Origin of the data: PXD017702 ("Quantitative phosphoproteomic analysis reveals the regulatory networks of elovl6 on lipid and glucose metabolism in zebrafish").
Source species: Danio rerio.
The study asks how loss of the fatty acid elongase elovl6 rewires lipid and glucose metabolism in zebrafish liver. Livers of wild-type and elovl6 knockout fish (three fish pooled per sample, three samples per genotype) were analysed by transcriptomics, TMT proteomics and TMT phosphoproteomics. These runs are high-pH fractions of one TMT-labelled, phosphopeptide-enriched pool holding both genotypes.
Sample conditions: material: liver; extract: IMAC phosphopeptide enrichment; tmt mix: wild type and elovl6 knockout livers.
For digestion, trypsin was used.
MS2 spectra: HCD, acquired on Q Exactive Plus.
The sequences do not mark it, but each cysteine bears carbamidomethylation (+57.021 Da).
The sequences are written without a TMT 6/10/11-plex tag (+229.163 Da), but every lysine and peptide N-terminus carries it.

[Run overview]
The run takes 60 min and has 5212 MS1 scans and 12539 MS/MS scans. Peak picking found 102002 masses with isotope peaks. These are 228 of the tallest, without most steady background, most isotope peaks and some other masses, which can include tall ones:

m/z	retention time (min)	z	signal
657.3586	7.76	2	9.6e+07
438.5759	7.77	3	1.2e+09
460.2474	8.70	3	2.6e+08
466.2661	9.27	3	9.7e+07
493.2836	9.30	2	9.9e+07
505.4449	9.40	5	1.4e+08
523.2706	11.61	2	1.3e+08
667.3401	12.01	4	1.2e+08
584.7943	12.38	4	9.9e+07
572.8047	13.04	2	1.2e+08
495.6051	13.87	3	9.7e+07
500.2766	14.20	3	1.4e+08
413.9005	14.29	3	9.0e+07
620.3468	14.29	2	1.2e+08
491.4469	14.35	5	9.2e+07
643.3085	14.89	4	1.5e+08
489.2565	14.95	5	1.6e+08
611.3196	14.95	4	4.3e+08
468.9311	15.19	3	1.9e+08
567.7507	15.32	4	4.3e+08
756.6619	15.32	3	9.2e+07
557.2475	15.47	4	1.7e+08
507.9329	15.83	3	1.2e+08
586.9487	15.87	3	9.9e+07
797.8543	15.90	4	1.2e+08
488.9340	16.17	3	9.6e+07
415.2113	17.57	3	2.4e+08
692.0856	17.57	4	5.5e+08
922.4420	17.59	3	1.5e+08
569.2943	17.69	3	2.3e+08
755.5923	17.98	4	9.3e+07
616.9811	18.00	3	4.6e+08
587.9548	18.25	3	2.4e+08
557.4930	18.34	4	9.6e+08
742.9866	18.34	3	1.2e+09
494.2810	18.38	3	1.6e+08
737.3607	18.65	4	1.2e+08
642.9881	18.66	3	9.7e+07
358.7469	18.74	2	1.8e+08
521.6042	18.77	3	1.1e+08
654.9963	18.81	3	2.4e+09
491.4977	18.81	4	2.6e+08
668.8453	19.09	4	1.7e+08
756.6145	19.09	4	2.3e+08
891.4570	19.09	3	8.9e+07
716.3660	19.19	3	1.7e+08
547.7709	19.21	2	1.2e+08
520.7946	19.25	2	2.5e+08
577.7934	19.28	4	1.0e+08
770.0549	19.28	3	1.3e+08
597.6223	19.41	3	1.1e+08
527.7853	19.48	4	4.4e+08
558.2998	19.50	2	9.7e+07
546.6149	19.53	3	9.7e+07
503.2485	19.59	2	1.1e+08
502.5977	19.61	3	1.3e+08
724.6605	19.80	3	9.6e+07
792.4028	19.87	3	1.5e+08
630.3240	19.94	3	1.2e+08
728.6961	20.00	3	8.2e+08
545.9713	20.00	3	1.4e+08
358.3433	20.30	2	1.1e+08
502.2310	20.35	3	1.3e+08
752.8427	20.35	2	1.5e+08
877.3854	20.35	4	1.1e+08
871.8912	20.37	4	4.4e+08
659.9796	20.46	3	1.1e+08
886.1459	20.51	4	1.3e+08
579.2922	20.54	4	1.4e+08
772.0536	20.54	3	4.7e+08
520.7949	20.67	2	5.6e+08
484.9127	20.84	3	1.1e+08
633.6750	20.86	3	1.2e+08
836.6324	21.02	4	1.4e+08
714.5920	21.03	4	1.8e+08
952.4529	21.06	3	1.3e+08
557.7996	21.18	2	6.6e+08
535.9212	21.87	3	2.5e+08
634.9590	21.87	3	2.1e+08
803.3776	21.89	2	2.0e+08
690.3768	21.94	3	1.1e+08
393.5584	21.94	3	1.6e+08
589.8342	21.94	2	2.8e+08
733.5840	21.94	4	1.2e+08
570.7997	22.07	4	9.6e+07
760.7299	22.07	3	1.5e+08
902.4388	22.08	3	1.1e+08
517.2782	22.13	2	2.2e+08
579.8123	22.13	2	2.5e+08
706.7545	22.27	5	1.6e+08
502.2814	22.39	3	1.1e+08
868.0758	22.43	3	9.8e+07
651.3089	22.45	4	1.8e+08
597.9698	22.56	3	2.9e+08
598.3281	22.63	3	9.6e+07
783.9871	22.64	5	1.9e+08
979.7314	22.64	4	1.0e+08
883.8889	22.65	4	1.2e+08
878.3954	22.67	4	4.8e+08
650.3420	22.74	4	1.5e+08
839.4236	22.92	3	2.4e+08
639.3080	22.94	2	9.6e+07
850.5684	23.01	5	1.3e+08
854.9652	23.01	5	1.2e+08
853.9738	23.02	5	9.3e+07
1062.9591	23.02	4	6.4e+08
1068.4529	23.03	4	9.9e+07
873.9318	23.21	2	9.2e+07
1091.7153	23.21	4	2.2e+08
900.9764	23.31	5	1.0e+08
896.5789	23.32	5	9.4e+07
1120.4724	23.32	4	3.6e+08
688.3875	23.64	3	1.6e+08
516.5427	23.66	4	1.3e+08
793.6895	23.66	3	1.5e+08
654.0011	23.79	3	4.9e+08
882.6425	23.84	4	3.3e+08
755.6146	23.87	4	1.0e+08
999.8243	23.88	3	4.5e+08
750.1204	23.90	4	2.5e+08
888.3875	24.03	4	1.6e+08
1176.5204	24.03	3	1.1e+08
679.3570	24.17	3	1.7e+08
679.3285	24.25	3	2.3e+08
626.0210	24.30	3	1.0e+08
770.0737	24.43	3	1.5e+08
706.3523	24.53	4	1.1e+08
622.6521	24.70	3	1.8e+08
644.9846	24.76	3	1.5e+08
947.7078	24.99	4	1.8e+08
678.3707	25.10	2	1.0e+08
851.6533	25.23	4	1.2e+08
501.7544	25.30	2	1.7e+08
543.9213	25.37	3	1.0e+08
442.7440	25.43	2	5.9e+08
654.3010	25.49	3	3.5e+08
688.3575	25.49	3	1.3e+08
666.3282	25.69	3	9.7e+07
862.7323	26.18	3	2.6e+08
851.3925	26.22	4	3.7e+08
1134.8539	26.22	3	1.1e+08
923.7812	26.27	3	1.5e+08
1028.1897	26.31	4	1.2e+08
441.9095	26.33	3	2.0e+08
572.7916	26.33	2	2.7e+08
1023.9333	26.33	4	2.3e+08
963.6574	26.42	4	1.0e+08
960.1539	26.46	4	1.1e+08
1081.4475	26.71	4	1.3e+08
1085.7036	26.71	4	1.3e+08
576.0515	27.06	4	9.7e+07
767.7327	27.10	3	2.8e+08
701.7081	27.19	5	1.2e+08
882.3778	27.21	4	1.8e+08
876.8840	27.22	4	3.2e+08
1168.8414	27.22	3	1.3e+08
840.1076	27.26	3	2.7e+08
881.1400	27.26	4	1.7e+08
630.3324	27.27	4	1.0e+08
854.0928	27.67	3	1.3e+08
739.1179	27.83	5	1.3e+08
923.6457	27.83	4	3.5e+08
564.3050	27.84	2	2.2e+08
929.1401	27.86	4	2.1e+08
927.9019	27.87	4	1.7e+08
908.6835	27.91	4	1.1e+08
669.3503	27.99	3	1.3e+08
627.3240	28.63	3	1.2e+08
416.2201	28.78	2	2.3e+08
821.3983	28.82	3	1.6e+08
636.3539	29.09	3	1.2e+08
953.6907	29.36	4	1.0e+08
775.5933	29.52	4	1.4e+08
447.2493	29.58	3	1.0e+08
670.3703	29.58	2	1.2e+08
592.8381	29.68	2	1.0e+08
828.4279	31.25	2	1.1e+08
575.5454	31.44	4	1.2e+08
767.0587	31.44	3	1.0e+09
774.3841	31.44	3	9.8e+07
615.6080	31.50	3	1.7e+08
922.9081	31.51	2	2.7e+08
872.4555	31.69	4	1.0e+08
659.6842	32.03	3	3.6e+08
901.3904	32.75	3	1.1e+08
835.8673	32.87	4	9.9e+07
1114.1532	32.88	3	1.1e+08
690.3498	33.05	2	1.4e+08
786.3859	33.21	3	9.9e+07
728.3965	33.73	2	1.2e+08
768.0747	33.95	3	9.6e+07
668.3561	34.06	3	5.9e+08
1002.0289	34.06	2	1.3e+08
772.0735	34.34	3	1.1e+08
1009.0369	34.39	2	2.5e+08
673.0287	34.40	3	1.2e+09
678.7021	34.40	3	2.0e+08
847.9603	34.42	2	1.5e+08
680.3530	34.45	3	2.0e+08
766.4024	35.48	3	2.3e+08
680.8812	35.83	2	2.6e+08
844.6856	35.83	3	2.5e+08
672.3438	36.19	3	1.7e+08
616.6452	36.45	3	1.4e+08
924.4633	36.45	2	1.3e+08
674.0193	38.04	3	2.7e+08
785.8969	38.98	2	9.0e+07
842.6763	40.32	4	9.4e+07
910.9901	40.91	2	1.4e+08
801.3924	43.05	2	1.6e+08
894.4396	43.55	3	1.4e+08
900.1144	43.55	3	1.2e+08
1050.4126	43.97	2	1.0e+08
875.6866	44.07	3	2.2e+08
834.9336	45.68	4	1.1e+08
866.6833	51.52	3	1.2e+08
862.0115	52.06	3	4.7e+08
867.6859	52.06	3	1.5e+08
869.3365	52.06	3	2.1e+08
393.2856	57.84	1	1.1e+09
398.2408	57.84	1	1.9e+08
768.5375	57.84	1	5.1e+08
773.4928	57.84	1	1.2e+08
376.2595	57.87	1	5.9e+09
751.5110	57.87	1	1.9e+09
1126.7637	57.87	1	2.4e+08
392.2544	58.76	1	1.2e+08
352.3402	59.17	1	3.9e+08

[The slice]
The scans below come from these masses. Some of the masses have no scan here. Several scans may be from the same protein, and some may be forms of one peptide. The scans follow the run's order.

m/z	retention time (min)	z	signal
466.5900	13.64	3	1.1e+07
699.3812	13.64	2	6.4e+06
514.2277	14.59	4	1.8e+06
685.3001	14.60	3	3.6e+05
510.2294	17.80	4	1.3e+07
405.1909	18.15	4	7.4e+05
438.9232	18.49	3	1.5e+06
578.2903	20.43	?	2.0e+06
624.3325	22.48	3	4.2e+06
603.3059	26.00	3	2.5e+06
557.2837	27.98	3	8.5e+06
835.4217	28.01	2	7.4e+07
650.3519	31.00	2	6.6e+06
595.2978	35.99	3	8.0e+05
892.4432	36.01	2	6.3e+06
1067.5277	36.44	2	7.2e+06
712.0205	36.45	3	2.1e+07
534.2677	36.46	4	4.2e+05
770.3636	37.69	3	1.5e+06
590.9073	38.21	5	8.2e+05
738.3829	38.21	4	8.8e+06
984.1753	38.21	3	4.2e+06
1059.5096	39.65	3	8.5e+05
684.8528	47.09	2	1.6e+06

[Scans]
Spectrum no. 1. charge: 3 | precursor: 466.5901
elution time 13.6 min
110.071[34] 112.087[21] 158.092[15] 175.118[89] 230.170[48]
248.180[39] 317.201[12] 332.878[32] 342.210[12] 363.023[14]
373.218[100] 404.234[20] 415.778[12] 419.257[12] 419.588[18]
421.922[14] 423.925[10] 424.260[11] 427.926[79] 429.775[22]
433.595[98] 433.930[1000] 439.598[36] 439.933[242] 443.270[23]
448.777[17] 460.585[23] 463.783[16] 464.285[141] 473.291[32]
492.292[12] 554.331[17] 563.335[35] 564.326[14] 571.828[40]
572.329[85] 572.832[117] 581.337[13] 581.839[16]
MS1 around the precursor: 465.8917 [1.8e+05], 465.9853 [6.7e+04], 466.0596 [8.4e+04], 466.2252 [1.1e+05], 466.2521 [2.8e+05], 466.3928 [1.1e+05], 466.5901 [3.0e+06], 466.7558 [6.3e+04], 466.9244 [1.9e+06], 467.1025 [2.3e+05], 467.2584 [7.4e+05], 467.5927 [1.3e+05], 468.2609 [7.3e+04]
Best match: SSPKS(ph)PTR
Confidence: firm
Runners-up: none in contention
Fragment assignments:
112.087: imm R-NH3
158.092: y(1)-NH3
175.118: y(1)
230.170: whole tag
317.201: b(1)
373.218: y(3)
404.234: b(2)
429.775: b(4)²⁺
433.930: p-H3PO4³⁺
448.777: y(6)-H3PO4²⁺
460.585: p-H2O³⁺
464.285: b(5)-H3PO4²⁺
473.291: a(3)
492.292: y(7)-H3PO4²⁺
563.335: b(7)-H3PO4²⁺

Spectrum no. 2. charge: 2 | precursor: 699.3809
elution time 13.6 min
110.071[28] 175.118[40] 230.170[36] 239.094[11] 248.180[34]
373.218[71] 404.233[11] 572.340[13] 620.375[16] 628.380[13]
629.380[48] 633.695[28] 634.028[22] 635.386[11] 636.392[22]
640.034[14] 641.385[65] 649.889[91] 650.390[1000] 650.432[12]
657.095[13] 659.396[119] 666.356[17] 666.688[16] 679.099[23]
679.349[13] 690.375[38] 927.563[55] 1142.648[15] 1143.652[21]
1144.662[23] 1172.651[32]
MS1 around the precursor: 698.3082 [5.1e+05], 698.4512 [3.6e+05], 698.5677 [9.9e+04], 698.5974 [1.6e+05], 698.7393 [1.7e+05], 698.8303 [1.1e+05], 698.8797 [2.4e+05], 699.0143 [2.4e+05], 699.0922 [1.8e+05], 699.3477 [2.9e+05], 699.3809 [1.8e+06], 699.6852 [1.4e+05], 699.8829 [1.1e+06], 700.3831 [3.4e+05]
The same neutral mass as scan 1, in a different charge state and at about the same time. Recurring here: scan 1's b(2), y(1) and y(3).
Best match: SSPKS(ph)PTR
Confidence: good
Runners-up: none in contention
Fragment assignments:
175.118: y(1)
230.170: whole tag
373.218: y(3)
404.233: b(2)
650.390: p-H3PO4²⁺
690.375: p-H2O²⁺
927.563: b(5)-H3PO4

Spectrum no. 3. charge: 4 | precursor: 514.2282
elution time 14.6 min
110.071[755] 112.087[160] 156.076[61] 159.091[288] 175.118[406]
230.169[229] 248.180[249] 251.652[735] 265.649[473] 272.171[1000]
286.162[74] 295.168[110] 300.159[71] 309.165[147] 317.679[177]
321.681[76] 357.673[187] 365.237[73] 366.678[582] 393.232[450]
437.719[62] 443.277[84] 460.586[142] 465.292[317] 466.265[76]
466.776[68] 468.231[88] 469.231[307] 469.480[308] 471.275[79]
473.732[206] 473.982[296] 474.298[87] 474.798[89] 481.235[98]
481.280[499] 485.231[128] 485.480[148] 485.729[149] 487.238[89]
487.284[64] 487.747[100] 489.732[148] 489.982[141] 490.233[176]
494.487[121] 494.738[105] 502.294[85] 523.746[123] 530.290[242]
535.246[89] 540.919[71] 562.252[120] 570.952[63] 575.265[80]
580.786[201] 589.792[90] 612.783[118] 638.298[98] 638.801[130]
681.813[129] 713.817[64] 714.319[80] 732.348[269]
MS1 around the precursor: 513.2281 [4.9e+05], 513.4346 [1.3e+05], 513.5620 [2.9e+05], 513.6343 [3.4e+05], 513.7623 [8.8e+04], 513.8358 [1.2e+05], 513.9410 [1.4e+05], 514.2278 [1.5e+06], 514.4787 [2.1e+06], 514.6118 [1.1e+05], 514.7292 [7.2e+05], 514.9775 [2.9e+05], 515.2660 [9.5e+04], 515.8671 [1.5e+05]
Best match: YHSDWQM(ox)EHRS(ph)PR
Confidence: firm
Runners-up: none in contention
Fragment assignments:
110.071: imm H
112.087: imm R-NH3
159.091: imm W
175.118: y(1)
230.169: whole tag
265.649: b(2)²⁺
272.171: y(2)
300.159: b(3)-H2O²⁺
309.165: b(3)²⁺
317.679: y(5)-H3PO4²⁺
357.673: b(4)-H2O²⁺
365.237: a(1)
366.678: b(4)²⁺
393.232: b(1)
489.732: p-H3PO4⁴⁺
489.982: p-H3PO4⁴⁺ isotope
490.233: p-H3PO4⁴⁺ 2nd isotope
502.294: a(2)
523.746: b(6)²⁺
530.290: b(2)
612.783: y(9)-H3PO4²⁺
713.817: y(11)-H3PO4²⁺
714.319: y(5)-H2O
732.348: b(4)

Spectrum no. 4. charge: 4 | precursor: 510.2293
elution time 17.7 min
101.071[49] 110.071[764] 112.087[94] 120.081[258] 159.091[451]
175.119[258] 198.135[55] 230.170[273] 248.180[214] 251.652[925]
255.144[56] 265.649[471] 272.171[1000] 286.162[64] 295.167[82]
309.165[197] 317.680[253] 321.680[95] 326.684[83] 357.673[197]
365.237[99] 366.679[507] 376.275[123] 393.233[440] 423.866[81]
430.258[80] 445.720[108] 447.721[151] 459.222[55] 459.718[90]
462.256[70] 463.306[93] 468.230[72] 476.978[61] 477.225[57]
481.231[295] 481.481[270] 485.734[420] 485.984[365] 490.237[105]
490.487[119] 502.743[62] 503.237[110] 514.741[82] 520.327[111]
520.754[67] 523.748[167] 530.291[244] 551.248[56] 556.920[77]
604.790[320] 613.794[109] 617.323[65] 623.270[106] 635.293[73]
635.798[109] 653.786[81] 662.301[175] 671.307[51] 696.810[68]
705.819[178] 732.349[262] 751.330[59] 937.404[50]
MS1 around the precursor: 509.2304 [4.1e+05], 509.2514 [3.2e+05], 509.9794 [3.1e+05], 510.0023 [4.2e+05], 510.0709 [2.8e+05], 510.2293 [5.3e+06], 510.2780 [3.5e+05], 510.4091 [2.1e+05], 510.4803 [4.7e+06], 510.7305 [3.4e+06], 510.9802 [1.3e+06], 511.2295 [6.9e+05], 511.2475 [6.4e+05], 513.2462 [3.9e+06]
Relative to scan 3, the neutral mass is about 16.00 Da lighter. The peaks in common include that scan's b(2), b(2)²⁺, b(3)²⁺, b(4), b(4)²⁺, b(6)²⁺, y(1) and y(2).
Best match: YHSDWQMEHRS(ph)PR
Confidence: firm
Runners-up: none in contention
Fragment assignments:
101.071: imm Q
110.071: imm H
112.087: imm R-NH3
159.091: imm W
175.119: y(1)
230.170: whole tag
255.144: y(2)-NH3
265.649: b(2)²⁺
272.171: y(2)
309.165: b(3)²⁺
317.680: y(5)-H3PO4²⁺
357.673: b(4)-H2O²⁺
365.237: a(1)
366.679: b(4)²⁺
393.233: b(1)
447.721: y(7)-H3PO4²⁺
459.718: b(5)²⁺
485.734: p-H3PO4⁴⁺
485.984: p-H3PO4⁴⁺ isotope
514.741: b(6)-H2O²⁺
523.748: b(6)²⁺
530.291: b(2)
604.790: y(9)-H3PO4²⁺
617.323: b(3)
653.786: b(8)²⁺
662.301: y(10)-H3PO4²⁺
705.819: y(11)-H3PO4²⁺
732.349: b(4)

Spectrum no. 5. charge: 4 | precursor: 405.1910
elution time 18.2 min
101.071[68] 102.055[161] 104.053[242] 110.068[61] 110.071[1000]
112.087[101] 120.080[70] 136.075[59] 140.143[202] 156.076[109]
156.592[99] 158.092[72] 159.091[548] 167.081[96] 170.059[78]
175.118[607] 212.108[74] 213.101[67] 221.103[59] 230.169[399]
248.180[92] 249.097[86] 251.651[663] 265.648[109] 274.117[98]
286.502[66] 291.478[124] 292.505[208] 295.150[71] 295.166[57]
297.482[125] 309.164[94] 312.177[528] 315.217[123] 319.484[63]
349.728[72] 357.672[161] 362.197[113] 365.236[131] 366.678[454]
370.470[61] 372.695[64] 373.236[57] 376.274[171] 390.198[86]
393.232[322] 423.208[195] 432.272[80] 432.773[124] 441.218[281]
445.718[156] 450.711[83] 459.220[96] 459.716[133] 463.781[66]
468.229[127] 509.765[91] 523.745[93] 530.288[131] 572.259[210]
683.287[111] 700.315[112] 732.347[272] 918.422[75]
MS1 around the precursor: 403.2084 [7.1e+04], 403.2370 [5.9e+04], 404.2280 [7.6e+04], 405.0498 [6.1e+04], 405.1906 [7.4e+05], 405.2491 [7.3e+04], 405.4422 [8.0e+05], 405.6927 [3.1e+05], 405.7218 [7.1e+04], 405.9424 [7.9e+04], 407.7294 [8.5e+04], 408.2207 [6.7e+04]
Relative to scan 4, the neutral mass is about 420.15 Da lighter. Recurring here: scan 4's b(2), b(2)²⁺, b(3)²⁺, b(4), b(4)²⁺, b(5)²⁺, b(6)²⁺ and y(1).
Best match: YHSDWQMEHR
Confidence: firm
Runners-up: none in contention
Fragment assignments:
101.071: imm Q
102.055: imm E
104.053: imm M
110.071: imm H
112.087: imm R-NH3
136.075: imm Y
156.592: y(2)²⁺
158.092: y(1)-NH3
159.091: imm W
175.118: y(1)
212.108: y(3)-H2O²⁺
230.169: whole tag
265.648: b(2)²⁺
295.150: y(2)-NH3
309.164: b(3)²⁺
312.177: y(2)
357.672: b(4)-H2O²⁺
365.236: a(1)
366.678: b(4)²⁺
393.232: b(1)
423.208: y(3)-H2O
441.218: y(3)
450.711: b(5)-H2O²⁺
459.716: b(5)²⁺
523.745: b(6)²⁺
530.288: b(2)
572.259: y(4)
683.287: y(5)-NH3
700.315: y(5)
732.347: b(4)
918.422: b(5)

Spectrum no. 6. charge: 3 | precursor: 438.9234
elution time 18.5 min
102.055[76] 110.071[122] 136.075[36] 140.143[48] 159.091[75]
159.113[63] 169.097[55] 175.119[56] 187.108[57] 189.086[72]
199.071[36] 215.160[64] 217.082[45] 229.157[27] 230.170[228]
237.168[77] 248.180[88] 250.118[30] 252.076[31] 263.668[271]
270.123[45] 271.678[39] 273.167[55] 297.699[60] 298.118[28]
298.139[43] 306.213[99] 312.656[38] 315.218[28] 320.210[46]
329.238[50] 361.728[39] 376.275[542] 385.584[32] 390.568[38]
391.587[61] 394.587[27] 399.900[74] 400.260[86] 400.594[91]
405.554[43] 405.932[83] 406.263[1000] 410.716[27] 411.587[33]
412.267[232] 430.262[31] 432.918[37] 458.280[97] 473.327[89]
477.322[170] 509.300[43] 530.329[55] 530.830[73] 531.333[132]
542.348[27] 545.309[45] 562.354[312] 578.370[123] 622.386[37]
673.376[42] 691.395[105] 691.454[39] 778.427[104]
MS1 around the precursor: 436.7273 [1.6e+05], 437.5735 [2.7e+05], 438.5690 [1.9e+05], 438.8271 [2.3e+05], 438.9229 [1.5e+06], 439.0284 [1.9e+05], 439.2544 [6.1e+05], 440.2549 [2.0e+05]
Best match: RAS(ph)ITTK
Confidence: firm
Runners-up: none in contention
Fragment assignments:
229.157: b(2)²⁺
230.170: whole tag
263.668: b(3)-H3PO4²⁺
312.656: b(3)²⁺
320.210: b(4)-H3PO4²⁺
376.275: y(1)
406.263: p-H3PO4³⁺
410.716: b(5)-H2O²⁺
432.918: p-H2O³⁺
477.322: y(2)
578.370: y(3)
691.454: y(4)

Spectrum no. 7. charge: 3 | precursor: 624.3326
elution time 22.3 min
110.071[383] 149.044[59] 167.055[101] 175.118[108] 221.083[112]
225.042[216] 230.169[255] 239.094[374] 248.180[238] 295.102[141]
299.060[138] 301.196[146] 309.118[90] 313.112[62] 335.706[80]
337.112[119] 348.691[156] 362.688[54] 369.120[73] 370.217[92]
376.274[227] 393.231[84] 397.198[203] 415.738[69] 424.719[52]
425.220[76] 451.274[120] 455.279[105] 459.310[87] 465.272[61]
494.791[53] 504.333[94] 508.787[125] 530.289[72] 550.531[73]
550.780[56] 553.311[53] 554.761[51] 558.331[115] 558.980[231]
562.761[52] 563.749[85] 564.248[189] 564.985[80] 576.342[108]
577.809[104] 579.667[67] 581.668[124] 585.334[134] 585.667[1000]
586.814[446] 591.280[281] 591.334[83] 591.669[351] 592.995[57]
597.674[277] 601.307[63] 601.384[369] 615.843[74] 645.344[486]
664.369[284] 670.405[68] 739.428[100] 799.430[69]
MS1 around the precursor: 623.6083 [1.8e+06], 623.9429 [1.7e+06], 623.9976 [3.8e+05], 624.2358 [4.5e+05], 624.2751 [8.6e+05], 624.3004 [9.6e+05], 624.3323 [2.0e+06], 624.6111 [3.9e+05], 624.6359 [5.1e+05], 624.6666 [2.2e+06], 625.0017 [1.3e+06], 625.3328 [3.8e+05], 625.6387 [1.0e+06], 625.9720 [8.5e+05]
Best match: RYPPSVSSS(ph)PQK
Confidence: firm
Runners-up: none in contention
Fragment assignments:
230.169: whole tag
301.196: y(3)²⁺
335.706: y(4)-H3PO4²⁺
376.274: y(1)
415.738: b(5)²⁺
465.272: b(6)²⁺
504.333: y(2)
508.787: b(7)²⁺
586.814: b(9)-H3PO4²⁺
591.669: p-H3PO4³⁺
601.384: y(3)
670.405: y(4)-H3PO4

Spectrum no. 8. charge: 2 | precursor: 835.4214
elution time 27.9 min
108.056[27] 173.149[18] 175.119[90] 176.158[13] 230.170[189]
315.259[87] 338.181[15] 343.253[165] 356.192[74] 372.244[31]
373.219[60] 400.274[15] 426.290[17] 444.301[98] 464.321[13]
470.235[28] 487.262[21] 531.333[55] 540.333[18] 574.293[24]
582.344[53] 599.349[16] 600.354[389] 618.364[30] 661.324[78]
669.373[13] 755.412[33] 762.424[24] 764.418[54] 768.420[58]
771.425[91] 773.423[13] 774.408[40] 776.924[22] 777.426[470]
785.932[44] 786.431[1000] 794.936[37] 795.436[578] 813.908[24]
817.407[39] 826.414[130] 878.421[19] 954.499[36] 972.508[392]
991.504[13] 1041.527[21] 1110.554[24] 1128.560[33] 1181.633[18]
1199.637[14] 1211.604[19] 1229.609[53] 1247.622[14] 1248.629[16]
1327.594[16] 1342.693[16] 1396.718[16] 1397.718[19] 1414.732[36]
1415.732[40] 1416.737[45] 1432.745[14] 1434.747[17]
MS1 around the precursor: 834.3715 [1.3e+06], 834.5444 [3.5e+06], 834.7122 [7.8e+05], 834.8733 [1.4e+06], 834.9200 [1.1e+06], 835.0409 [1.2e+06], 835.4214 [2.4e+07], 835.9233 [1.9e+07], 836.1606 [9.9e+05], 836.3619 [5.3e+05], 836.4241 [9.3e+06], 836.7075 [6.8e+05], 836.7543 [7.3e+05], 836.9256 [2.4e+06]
Best match: LTSS(ph)PTLSSNPTR
Confidence: firm
Runners-up: none in contention
Fragment assignments:
175.119: y(1)
230.170: whole tag
315.259: a(1)
343.253: b(1)
356.192: y(3)-NH3
373.219: y(3)
426.290: b(2)-H2O
444.301: b(2)
470.235: y(4)-NH3
487.262: y(4)
531.333: b(3)
574.293: y(5)
600.354: b(4)-H3PO4
661.324: y(6)
774.408: y(7)
786.431: p-H3PO4²⁺
826.414: p-H2O²⁺
878.421: b(6)-H2O
954.499: y(9)-H2O
972.508: y(9)
991.504: b(7)-H2O
1041.527: y(10)-H3PO4
1128.560: y(11)-H3PO4
1199.637: b(10)-H3PO4
1229.609: y(12)-H3PO4
1327.594: y(12)

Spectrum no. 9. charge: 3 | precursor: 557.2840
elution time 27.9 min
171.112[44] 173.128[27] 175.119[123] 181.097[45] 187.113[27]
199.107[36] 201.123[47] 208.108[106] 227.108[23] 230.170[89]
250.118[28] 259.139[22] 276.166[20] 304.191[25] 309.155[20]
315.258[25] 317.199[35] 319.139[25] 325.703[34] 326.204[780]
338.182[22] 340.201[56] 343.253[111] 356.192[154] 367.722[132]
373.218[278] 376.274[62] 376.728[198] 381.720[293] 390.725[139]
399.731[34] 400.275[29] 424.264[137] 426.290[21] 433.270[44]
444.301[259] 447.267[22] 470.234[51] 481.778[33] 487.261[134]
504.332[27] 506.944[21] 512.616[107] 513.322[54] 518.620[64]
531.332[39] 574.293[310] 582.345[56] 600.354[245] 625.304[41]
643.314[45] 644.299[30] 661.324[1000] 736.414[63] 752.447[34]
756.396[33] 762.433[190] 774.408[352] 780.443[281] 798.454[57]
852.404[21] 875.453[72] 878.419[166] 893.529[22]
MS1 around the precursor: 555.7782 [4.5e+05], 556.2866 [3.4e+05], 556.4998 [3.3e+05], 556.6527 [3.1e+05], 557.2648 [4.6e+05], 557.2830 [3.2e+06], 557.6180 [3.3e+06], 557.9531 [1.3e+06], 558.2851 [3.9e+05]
Same neutral mass as scan 8, at another charge and at about the same time. The peaks in common include that scan's b(2), b(3), y(1), y(3), y(4), y(5), y(6) and y(7).
Best match: LTSS(ph)PTLSSNPTR
Confidence: good
Runners-up: none in contention
Fragment assignments:
171.112: int PT-CO
173.128: int LS-CO
175.119: y(1)
181.097: int PT-H2O
187.113: y(3)²⁺
199.107: int PT
201.123: int LS
230.170: whole tag
259.139: y(2)-NH3
276.166: y(2)
315.258: a(1)
343.253: b(1)
356.192: y(3)-NH3
373.218: y(3)
426.290: b(2)-H2O
444.301: b(2)
470.234: y(4)-NH3
487.261: y(4)
513.322: b(3)-H2O
531.332: b(3)
574.293: y(5)
600.354: b(4)-H3PO4
643.314: y(6)-H2O
644.299: y(6)-NH3
661.324: y(6)
756.396: y(7)-H2O
774.408: y(7)
798.454: b(6)-H3PO4
875.453: y(8)
878.419: b(6)-H2O

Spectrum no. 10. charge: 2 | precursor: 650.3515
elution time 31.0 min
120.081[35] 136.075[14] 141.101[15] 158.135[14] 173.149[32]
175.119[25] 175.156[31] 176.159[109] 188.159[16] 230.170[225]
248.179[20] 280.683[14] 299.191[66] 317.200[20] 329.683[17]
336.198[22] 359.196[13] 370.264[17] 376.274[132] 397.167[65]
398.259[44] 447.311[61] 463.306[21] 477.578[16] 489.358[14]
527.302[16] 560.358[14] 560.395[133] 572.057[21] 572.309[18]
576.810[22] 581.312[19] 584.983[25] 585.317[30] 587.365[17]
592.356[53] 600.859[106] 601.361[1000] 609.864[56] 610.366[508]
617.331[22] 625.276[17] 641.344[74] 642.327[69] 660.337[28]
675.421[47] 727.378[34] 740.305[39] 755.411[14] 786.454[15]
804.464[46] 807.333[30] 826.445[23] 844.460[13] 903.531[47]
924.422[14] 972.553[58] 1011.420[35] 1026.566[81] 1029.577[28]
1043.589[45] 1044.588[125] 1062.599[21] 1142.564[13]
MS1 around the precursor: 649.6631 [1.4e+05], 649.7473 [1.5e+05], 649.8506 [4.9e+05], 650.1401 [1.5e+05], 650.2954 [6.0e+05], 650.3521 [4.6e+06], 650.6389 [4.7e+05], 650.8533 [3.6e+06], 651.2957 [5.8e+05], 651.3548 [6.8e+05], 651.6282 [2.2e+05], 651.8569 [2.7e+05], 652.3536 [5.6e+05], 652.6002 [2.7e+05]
Best match: S(ph)VEDLAK
Confidence: firm
Runners-up: none in contention
Fragment assignments:
230.170: whole tag
376.274: y(1)
397.167: b(1)
398.259: b(2)-H3PO4
447.311: y(2)
527.302: b(3)-H3PO4
560.395: y(3)
601.361: p-H3PO4²⁺
625.276: b(3)
641.344: p-H2O²⁺
642.327: b(4)-H3PO4
675.421: y(4)
740.305: b(4)
755.411: b(5)-H3PO4
786.454: y(5)-H2O
804.464: y(5)
826.445: b(6)-H3PO4
903.531: y(6)
924.422: b(6)

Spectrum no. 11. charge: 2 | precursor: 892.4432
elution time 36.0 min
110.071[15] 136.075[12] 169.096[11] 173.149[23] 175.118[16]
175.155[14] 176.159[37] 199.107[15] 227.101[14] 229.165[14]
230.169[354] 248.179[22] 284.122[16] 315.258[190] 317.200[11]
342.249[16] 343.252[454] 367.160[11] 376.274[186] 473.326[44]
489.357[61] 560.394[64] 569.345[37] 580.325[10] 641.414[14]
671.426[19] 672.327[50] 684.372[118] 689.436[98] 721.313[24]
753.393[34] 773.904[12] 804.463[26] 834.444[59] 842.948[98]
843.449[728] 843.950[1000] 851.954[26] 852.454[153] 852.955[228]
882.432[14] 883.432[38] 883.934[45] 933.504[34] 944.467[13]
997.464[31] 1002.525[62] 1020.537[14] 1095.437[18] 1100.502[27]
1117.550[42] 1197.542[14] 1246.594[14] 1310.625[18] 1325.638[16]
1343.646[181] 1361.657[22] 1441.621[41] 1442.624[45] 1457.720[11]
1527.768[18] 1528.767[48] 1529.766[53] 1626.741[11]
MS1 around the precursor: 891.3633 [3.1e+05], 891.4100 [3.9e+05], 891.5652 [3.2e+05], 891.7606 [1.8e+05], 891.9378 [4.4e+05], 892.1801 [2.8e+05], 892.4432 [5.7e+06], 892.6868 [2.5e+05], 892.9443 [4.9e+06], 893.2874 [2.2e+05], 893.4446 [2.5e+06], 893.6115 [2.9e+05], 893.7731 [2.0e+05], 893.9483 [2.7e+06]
Best match: LPEDS(ph)EDEALK
Confidence: firm
Runners-up: none in contention
Fragment assignments:
199.107: int PE-CO
227.101: int PE
230.169: whole tag
315.258: a(1)
343.252: b(1)
376.274: y(1)
489.357: y(2)
560.394: y(3)
569.345: b(3)
671.426: y(4)-H2O
672.327: y(10)-H3PO4²⁺
684.372: b(4)
689.436: y(4)
721.313: y(10)²⁺
753.393: b(5)-H3PO4
804.463: y(5)
843.449: p-H3PO4²⁺
843.950: p-H3PO4²⁺ isotope
882.432: b(6)-H3PO4
883.432: p-H2O²⁺
883.934: p-H2O²⁺ isotope
933.504: y(6)
997.464: b(7)-H3PO4
1002.525: y(7)-H3PO4
1095.437: b(7)
1100.502: y(7)
1117.550: y(8)-H3PO4
1197.542: b(9)-H3PO4
1246.594: y(9)-H3PO4
1310.625: b(10)-H3PO4
1343.646: y(10)-H3PO4
1441.621: y(10)
1442.624: y(10) isotope

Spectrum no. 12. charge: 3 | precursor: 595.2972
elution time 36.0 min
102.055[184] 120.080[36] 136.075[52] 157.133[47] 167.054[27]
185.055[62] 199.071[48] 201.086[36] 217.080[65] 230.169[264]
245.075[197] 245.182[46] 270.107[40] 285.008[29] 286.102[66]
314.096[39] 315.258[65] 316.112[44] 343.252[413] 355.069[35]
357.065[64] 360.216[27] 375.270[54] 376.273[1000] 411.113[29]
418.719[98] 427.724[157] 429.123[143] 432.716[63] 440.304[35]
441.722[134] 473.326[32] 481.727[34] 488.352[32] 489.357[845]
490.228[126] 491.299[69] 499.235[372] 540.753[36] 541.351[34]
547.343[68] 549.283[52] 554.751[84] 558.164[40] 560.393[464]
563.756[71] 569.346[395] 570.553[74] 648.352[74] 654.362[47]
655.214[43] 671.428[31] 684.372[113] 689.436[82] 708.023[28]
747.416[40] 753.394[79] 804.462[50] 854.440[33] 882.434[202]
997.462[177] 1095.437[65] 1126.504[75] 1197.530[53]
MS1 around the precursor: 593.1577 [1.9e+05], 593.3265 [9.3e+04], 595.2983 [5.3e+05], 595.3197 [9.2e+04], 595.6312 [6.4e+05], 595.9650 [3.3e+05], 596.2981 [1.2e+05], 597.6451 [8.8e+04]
The same neutral mass as scan 11, in a different charge state and at about the same time. The peaks in common include scan 11's b(3), b(4), b(7), y(1), y(2), y(3), y(4) and y(5).
Best match: LPEDS(ph)EDEALK
Confidence: firm
Runners-up: none in contention
Fragment assignments:
102.055: imm E
201.086: int EA
217.080: int ED-CO
230.169: whole tag
245.075: int ED
245.182: y(2)²⁺
315.258: a(1)
316.112: int DEA
343.252: b(1)
376.273: y(1)
440.304: b(2)
489.357: y(2)
541.351: a(3)
560.393: y(3)
569.346: b(3)
671.428: y(4)-H2O
684.372: b(4)
689.436: y(4)
753.394: b(5)-H3PO4
804.462: y(5)
882.434: b(6)-H3PO4
997.462: b(7)-H3PO4
1095.437: b(7)
1126.504: b(8)-H3PO4
1197.530: b(9)-H3PO4

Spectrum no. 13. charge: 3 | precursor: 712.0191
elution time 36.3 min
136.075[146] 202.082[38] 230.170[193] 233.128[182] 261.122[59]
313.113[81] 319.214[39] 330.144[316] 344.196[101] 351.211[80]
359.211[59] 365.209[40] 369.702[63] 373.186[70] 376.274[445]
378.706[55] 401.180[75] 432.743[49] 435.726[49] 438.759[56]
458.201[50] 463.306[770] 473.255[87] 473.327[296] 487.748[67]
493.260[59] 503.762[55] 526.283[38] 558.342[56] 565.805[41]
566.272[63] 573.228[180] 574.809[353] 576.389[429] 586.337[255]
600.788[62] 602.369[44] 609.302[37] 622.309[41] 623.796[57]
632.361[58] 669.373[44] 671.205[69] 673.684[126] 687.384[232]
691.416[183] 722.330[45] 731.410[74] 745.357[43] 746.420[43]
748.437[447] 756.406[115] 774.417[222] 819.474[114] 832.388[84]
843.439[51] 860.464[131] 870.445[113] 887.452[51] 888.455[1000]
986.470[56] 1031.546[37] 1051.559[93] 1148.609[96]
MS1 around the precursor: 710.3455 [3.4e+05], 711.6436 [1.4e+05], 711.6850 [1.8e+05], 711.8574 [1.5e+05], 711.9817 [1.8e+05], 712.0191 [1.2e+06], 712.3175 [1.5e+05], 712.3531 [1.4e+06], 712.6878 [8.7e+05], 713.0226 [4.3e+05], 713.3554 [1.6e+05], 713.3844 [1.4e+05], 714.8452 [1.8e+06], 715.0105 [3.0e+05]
Best match: EGGLTSNPYS(ph)AGDLSK
Confidence: firm
Runners-up: none in contention
Fragment assignments:
136.075: imm Y
202.082: int SN
230.170: whole tag
233.128: int PY-CO
261.122: int PY
359.211: b(1)
376.274: y(1)
463.306: y(2)
473.255: b(3)
526.283: y(8)-H3PO4²⁺
558.342: a(4)
574.809: y(9)-H3PO4²⁺
576.389: y(3)
586.337: b(4)
623.796: y(9)²⁺
669.373: b(5)-H2O
671.205: int PYS(ph)AGD
687.384: b(5)
691.416: y(4)
731.410: y(5)-NH3
746.420: a(6)
748.437: y(5)
756.406: b(6)-H2O
774.417: b(6)
819.474: y(6)
860.464: a(7)
870.445: b(7)-H2O
888.455: b(7)
986.470: y(7)
1051.559: y(8)-H3PO4
1148.609: y(9)-H3PO4

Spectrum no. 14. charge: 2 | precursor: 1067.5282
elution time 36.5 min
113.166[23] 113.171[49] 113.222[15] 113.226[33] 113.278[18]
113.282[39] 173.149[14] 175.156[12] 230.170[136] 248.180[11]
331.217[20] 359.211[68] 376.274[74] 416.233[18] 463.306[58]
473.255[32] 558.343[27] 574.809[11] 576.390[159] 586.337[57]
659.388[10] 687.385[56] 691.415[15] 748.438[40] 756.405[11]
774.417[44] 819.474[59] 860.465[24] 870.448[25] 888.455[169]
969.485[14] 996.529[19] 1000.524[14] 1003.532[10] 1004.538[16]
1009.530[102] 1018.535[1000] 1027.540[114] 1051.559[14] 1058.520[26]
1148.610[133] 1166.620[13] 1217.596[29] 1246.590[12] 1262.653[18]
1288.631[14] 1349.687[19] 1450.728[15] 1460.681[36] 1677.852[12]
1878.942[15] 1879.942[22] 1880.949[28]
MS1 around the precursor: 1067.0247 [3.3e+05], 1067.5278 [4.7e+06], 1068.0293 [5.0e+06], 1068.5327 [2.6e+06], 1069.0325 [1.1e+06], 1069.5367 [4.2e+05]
The same neutral mass as scan 13, in a different charge state and at about the same time. Shared peaks include that scan's b(6), b(7), y(1), y(2), y(3), y(4), y(5) and y(6).
Best match: EGGLTSNPYS(ph)AGDLSK
Confidence: firm
Runners-up: none in contention
Fragment assignments:
230.170: whole tag
331.217: a(1)
359.211: b(1)
376.274: y(1)
416.233: b(2)
463.306: y(2)
473.255: b(3)
558.343: a(4)
574.809: y(9)-H3PO4²⁺
576.390: y(3)
586.337: b(4)
659.388: a(5)
687.385: b(5)
691.415: y(4)
748.438: y(5)
756.405: b(6)-H2O
774.417: b(6)
819.474: y(6)
860.465: a(7)
870.448: b(7)-H2O
888.455: b(7)
1018.535: p-H3PO4²⁺
1051.559: y(8)-H3PO4
1058.520: p-H2O²⁺
1148.610: y(9)-H3PO4
1217.596: b(10)-H3PO4
1246.590: y(9)
1262.653: y(10)-H3PO4
1288.631: b(11)-H3PO4
1349.687: y(11)-H3PO4
1450.728: y(12)-H3PO4
1460.681: b(13)-H3PO4
1677.852: y(15)-H3PO4

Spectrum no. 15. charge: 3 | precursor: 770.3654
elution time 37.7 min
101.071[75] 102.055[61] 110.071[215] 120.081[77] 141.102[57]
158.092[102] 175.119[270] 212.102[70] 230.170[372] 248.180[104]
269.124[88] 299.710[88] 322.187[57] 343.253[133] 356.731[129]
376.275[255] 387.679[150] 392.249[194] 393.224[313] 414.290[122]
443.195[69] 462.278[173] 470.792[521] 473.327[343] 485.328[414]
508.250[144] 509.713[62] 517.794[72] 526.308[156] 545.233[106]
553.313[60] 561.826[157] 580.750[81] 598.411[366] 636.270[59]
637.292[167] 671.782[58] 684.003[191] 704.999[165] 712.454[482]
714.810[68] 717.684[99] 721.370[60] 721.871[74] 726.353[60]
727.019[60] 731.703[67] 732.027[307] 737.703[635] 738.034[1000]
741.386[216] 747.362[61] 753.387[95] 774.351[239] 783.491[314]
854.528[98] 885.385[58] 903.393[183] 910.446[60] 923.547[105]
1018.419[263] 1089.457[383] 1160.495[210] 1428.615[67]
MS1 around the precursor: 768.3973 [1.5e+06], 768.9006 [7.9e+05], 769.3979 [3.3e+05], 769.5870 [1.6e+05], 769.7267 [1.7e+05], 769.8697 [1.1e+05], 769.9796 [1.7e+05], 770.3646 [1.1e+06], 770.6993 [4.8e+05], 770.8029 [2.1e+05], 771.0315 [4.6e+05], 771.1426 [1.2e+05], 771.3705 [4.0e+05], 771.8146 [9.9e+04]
Best match: IAALNAAS(ph)QAADEHEDAFR
Confidence: firm
Runners-up: none in contention
Fragment assignments:
101.071: imm Q
102.055: imm E
110.071: imm H
120.081: imm F
158.092: y(1)-NH3
175.119: y(1)
230.170: whole tag
322.187: y(2)
343.253: b(1)
387.679: y(6)²⁺
393.224: y(3)
414.290: b(2)
443.195: y(7)-H2O²⁺
485.328: b(3)
508.250: y(4)
509.713: y(8)²⁺
545.233: y(9)²⁺
580.750: y(10)²⁺
598.411: b(4)
636.270: y(11)-NH3²⁺
637.292: y(5)
712.454: b(5)
714.810: y(13)-H3PO4²⁺
737.703: p-H3PO4³⁺
738.034: p-H3PO4³⁺ isotope
774.351: y(6)
783.491: b(6)
854.528: b(7)
885.385: y(7)-H2O
903.393: y(7)
923.547: b(8)-H3PO4
1018.419: y(8)
1089.457: y(9)
1160.495: y(10)
1428.615: y(13)-H3PO4

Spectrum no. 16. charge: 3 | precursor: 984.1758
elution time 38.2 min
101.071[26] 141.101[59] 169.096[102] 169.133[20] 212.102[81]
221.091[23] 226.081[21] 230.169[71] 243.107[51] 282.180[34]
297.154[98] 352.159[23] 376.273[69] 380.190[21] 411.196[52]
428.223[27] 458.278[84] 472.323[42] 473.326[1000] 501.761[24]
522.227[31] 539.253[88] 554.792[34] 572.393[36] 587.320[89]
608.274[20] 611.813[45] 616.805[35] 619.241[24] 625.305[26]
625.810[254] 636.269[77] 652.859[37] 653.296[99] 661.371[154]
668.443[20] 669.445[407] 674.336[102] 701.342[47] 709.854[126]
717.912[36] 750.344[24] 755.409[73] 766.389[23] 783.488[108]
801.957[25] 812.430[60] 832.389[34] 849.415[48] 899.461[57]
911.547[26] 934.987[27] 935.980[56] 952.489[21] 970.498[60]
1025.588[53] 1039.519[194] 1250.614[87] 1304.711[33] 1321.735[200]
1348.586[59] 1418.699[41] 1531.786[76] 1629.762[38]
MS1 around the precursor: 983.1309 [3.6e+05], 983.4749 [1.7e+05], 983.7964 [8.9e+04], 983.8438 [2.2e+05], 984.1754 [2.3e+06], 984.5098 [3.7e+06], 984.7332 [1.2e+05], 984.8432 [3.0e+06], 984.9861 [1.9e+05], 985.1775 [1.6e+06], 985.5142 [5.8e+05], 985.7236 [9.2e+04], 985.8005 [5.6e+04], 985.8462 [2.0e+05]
Best match: LDEPAGSAS(ph)PNPALPAQNQNPVPK
Confidence: firm
Runners-up: none in contention
Fragment assignments:
101.071: imm Q
141.101: int PA-CO
169.096: int PA
212.102: int PN
230.169: whole tag
243.107: int QN
282.180: int PAL
297.154: int PAQ
376.273: y(1)
380.190: int PNPA
411.196: int PAQN
458.278: b(2)
473.326: y(2)
539.253: int PAQNQ
572.393: y(3)
587.320: b(3)
652.859: y(10)-NH3²⁺
653.296: int PAQNQN
661.371: y(10)²⁺
669.445: y(4)
717.912: y(11)²⁺
755.409: b(5)
783.488: y(5)
801.957: y(13)²⁺
812.430: b(6)
899.461: b(7)
911.547: y(6)
952.489: b(8)-H2O
970.498: b(8)
1025.588: y(7)
1039.519: b(9)-H3PO4
1250.614: b(11)-H3PO4
1304.711: y(10)-NH3
1321.735: y(10)
1348.586: b(11)
1418.699: b(13)-H3PO4
1531.786: b(14)-H3PO4
1629.762: b(14)

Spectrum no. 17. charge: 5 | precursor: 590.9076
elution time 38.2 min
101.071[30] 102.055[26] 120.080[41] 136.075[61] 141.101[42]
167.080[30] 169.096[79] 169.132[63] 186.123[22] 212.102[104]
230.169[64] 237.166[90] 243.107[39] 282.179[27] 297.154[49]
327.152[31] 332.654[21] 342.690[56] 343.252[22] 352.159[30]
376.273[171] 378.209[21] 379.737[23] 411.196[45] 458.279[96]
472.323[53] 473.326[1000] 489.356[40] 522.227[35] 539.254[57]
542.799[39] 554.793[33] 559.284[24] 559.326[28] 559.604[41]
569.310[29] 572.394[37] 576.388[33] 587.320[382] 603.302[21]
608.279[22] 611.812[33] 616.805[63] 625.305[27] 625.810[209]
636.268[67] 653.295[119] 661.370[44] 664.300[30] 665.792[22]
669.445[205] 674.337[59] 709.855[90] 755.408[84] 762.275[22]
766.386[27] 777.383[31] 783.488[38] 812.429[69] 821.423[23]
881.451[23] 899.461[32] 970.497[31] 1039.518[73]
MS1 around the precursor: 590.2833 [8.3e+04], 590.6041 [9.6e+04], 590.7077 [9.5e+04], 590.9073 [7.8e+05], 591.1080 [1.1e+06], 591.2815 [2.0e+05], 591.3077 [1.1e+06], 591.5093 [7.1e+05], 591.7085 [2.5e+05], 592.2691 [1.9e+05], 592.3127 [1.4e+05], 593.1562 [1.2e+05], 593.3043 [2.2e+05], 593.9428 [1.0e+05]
Same neutral mass as scan 16, in a different charge state and at about the same time. Recurring here: scan 16's b(7), b(8), y(1), y(2), y(3), y(4), y(5) and y(10)²⁺.
Best match: LDEPAGSAS(ph)PNPALPAQNQNPVPK
Confidence: firm
Runners-up: none in contention
Fragment assignments:
101.071: imm Q
102.055: imm E
141.101: int PA-CO
169.096: int PA
212.102: int PN
230.169: whole tag
237.166: y(2)²⁺
243.107: int QN
282.179: int PAL
297.154: int PAQ
343.252: b(1)
376.273: y(1)
411.196: int PAQN
458.279: b(2)
473.326: y(2)
539.254: int PAQNQ
559.326: a(3)
569.310: b(3)-H2O
572.394: y(3)
587.320: b(3)
653.295: int PAQNQN
661.370: y(10)²⁺
669.445: y(4)
755.408: b(5)
783.488: y(5)
812.429: b(6)
881.451: b(7)-H2O
899.461: b(7)
970.497: b(8)
1039.518: b(9)-H3PO4

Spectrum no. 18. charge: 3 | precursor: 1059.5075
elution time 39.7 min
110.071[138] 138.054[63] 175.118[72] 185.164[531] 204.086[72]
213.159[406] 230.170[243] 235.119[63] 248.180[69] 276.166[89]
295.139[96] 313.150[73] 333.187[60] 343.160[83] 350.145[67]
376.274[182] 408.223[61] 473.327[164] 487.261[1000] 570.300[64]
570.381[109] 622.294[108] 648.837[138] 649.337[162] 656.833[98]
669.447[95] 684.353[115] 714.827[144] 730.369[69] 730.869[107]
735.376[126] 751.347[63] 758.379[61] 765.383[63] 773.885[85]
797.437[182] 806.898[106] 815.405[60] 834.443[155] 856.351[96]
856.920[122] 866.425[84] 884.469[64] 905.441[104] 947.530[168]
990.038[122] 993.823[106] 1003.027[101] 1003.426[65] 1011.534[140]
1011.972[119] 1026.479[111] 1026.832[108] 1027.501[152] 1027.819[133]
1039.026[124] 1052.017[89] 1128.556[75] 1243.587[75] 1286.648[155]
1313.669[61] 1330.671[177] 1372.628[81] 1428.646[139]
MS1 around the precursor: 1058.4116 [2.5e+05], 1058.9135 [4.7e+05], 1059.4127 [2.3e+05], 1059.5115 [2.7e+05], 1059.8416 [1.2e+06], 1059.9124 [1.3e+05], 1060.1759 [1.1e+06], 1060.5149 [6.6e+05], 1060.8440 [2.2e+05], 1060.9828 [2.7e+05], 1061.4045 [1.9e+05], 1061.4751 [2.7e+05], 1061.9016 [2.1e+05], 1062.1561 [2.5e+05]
Best match: none found

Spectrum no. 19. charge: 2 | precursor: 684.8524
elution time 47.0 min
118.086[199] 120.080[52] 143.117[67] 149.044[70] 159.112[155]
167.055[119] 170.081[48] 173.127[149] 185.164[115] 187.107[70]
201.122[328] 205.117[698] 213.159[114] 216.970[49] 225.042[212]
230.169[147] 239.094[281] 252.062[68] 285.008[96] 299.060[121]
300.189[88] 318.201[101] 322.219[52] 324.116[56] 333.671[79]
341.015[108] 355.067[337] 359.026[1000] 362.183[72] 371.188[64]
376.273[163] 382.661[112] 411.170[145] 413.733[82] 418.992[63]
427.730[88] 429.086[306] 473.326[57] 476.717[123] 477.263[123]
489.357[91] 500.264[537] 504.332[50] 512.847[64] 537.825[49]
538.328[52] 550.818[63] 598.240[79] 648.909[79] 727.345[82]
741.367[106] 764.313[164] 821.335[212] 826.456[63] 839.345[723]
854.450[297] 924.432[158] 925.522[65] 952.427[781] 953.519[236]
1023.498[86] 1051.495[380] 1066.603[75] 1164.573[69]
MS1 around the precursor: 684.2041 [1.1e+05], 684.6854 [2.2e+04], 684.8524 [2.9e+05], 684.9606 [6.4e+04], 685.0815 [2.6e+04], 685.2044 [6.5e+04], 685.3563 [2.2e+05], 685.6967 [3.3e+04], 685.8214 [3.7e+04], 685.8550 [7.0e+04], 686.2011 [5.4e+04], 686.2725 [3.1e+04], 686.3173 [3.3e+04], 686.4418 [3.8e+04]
Best match: SNS(ph)PSGLVLSV
Confidence: good
Runners-up: none in contention
Fragment assignments:
118.086: y(1)
173.127: int LS-CO
185.164: int LV-CO
187.107: y(2)-H2O
201.122: int LS
205.117: y(2)
213.159: int LV
230.169: whole tag
300.189: y(3)-H2O
318.201: y(3)
500.264: b(3)-H3PO4
598.240: b(3)
741.367: b(6)-H3PO4
764.313: b(5)-H2O
821.335: b(6)-H2O
839.345: b(6)
854.450: b(7)-H3PO4
924.432: a(7)
952.427: b(7)
953.519: b(8)-H3PO4
1023.498: a(8)
1051.495: b(8)
1066.603: b(9)-H3PO4
1164.573: b(9)

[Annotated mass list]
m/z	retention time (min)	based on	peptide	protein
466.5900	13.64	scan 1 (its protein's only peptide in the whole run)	SSPKS(ph)PTR	brf1a (rests on one peptide)
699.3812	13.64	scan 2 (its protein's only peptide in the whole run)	SSPKS(ph)PTR	brf1a (rests on one peptide)
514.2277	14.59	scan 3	YHSDWQM(ox)EHRS(ph)PR	chd1
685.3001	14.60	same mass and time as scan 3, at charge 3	YHSDWQM(ox)EHRS(ph)PR	chd1
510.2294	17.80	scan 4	YHSDWQMEHRS(ph)PR	chd1
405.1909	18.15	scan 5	YHSDWQMEHR	chd1
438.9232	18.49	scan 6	RAS(ph)ITTK	ubap2l
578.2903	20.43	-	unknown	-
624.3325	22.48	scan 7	RYPPSVSSS(ph)PQK	ubap2l
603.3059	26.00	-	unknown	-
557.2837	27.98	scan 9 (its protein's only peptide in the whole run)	LTSS(ph)PTLSSNPTR	SIN3-HDAC complex-associated factor,-like (F1QLZ5) (rests on one peptide)
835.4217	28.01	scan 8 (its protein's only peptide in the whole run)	LTSS(ph)PTLSSNPTR	SIN3-HDAC complex-associated factor,-like (F1QLZ5) (rests on one peptide)
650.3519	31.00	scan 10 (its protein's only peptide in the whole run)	S(ph)VEDLAK	fmnl1a (rests on one peptide)
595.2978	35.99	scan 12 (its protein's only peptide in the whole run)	LPEDS(ph)EDEALK	ccdc82 (rests on one peptide)
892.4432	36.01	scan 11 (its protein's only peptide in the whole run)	LPEDS(ph)EDEALK	ccdc82 (rests on one peptide)
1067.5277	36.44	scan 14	EGGLTSNPYS(ph)AGDLSK	ubap2l
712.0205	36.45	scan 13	EGGLTSNPYS(ph)AGDLSK	ubap2l
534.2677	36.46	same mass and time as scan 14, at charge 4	EGGLTSNPYS(ph)AGDLSK	ubap2l
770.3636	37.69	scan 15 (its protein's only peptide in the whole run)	IAALNAAS(ph)QAADEHEDAFR	cabin1 (rests on one peptide)
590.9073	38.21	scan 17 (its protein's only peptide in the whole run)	LDEPAGSAS(ph)PNPALPAQNQNPVPK	men1 (rests on one peptide)
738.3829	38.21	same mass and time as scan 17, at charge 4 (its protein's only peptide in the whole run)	LDEPAGSAS(ph)PNPALPAQNQNPVPK	men1 (rests on one peptide)
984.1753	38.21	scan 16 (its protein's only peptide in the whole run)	LDEPAGSAS(ph)PNPALPAQNQNPVPK	men1 (rests on one peptide)
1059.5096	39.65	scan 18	unknown	-
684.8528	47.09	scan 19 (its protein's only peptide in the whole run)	SNS(ph)PSGLVLSV	ndel1a (rests on one peptide)

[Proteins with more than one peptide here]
- Scans 3, 4 and 5: 2 peptides of Chromodomain-helicase-DNA-binding protein 1 isoform X1 (chd1, A0A8M3B604). These scans cover residues 1735-1747 of its 1778 residues.
- Scans 6, 7, 13 and 14: 3 peptides of Ubiquitin-associated protein 2-like isoform X1 (ubap2l, A0A8M2B5X1). These scans cover residues 546-552, 636-647 and 923-938 of its 1212 residues.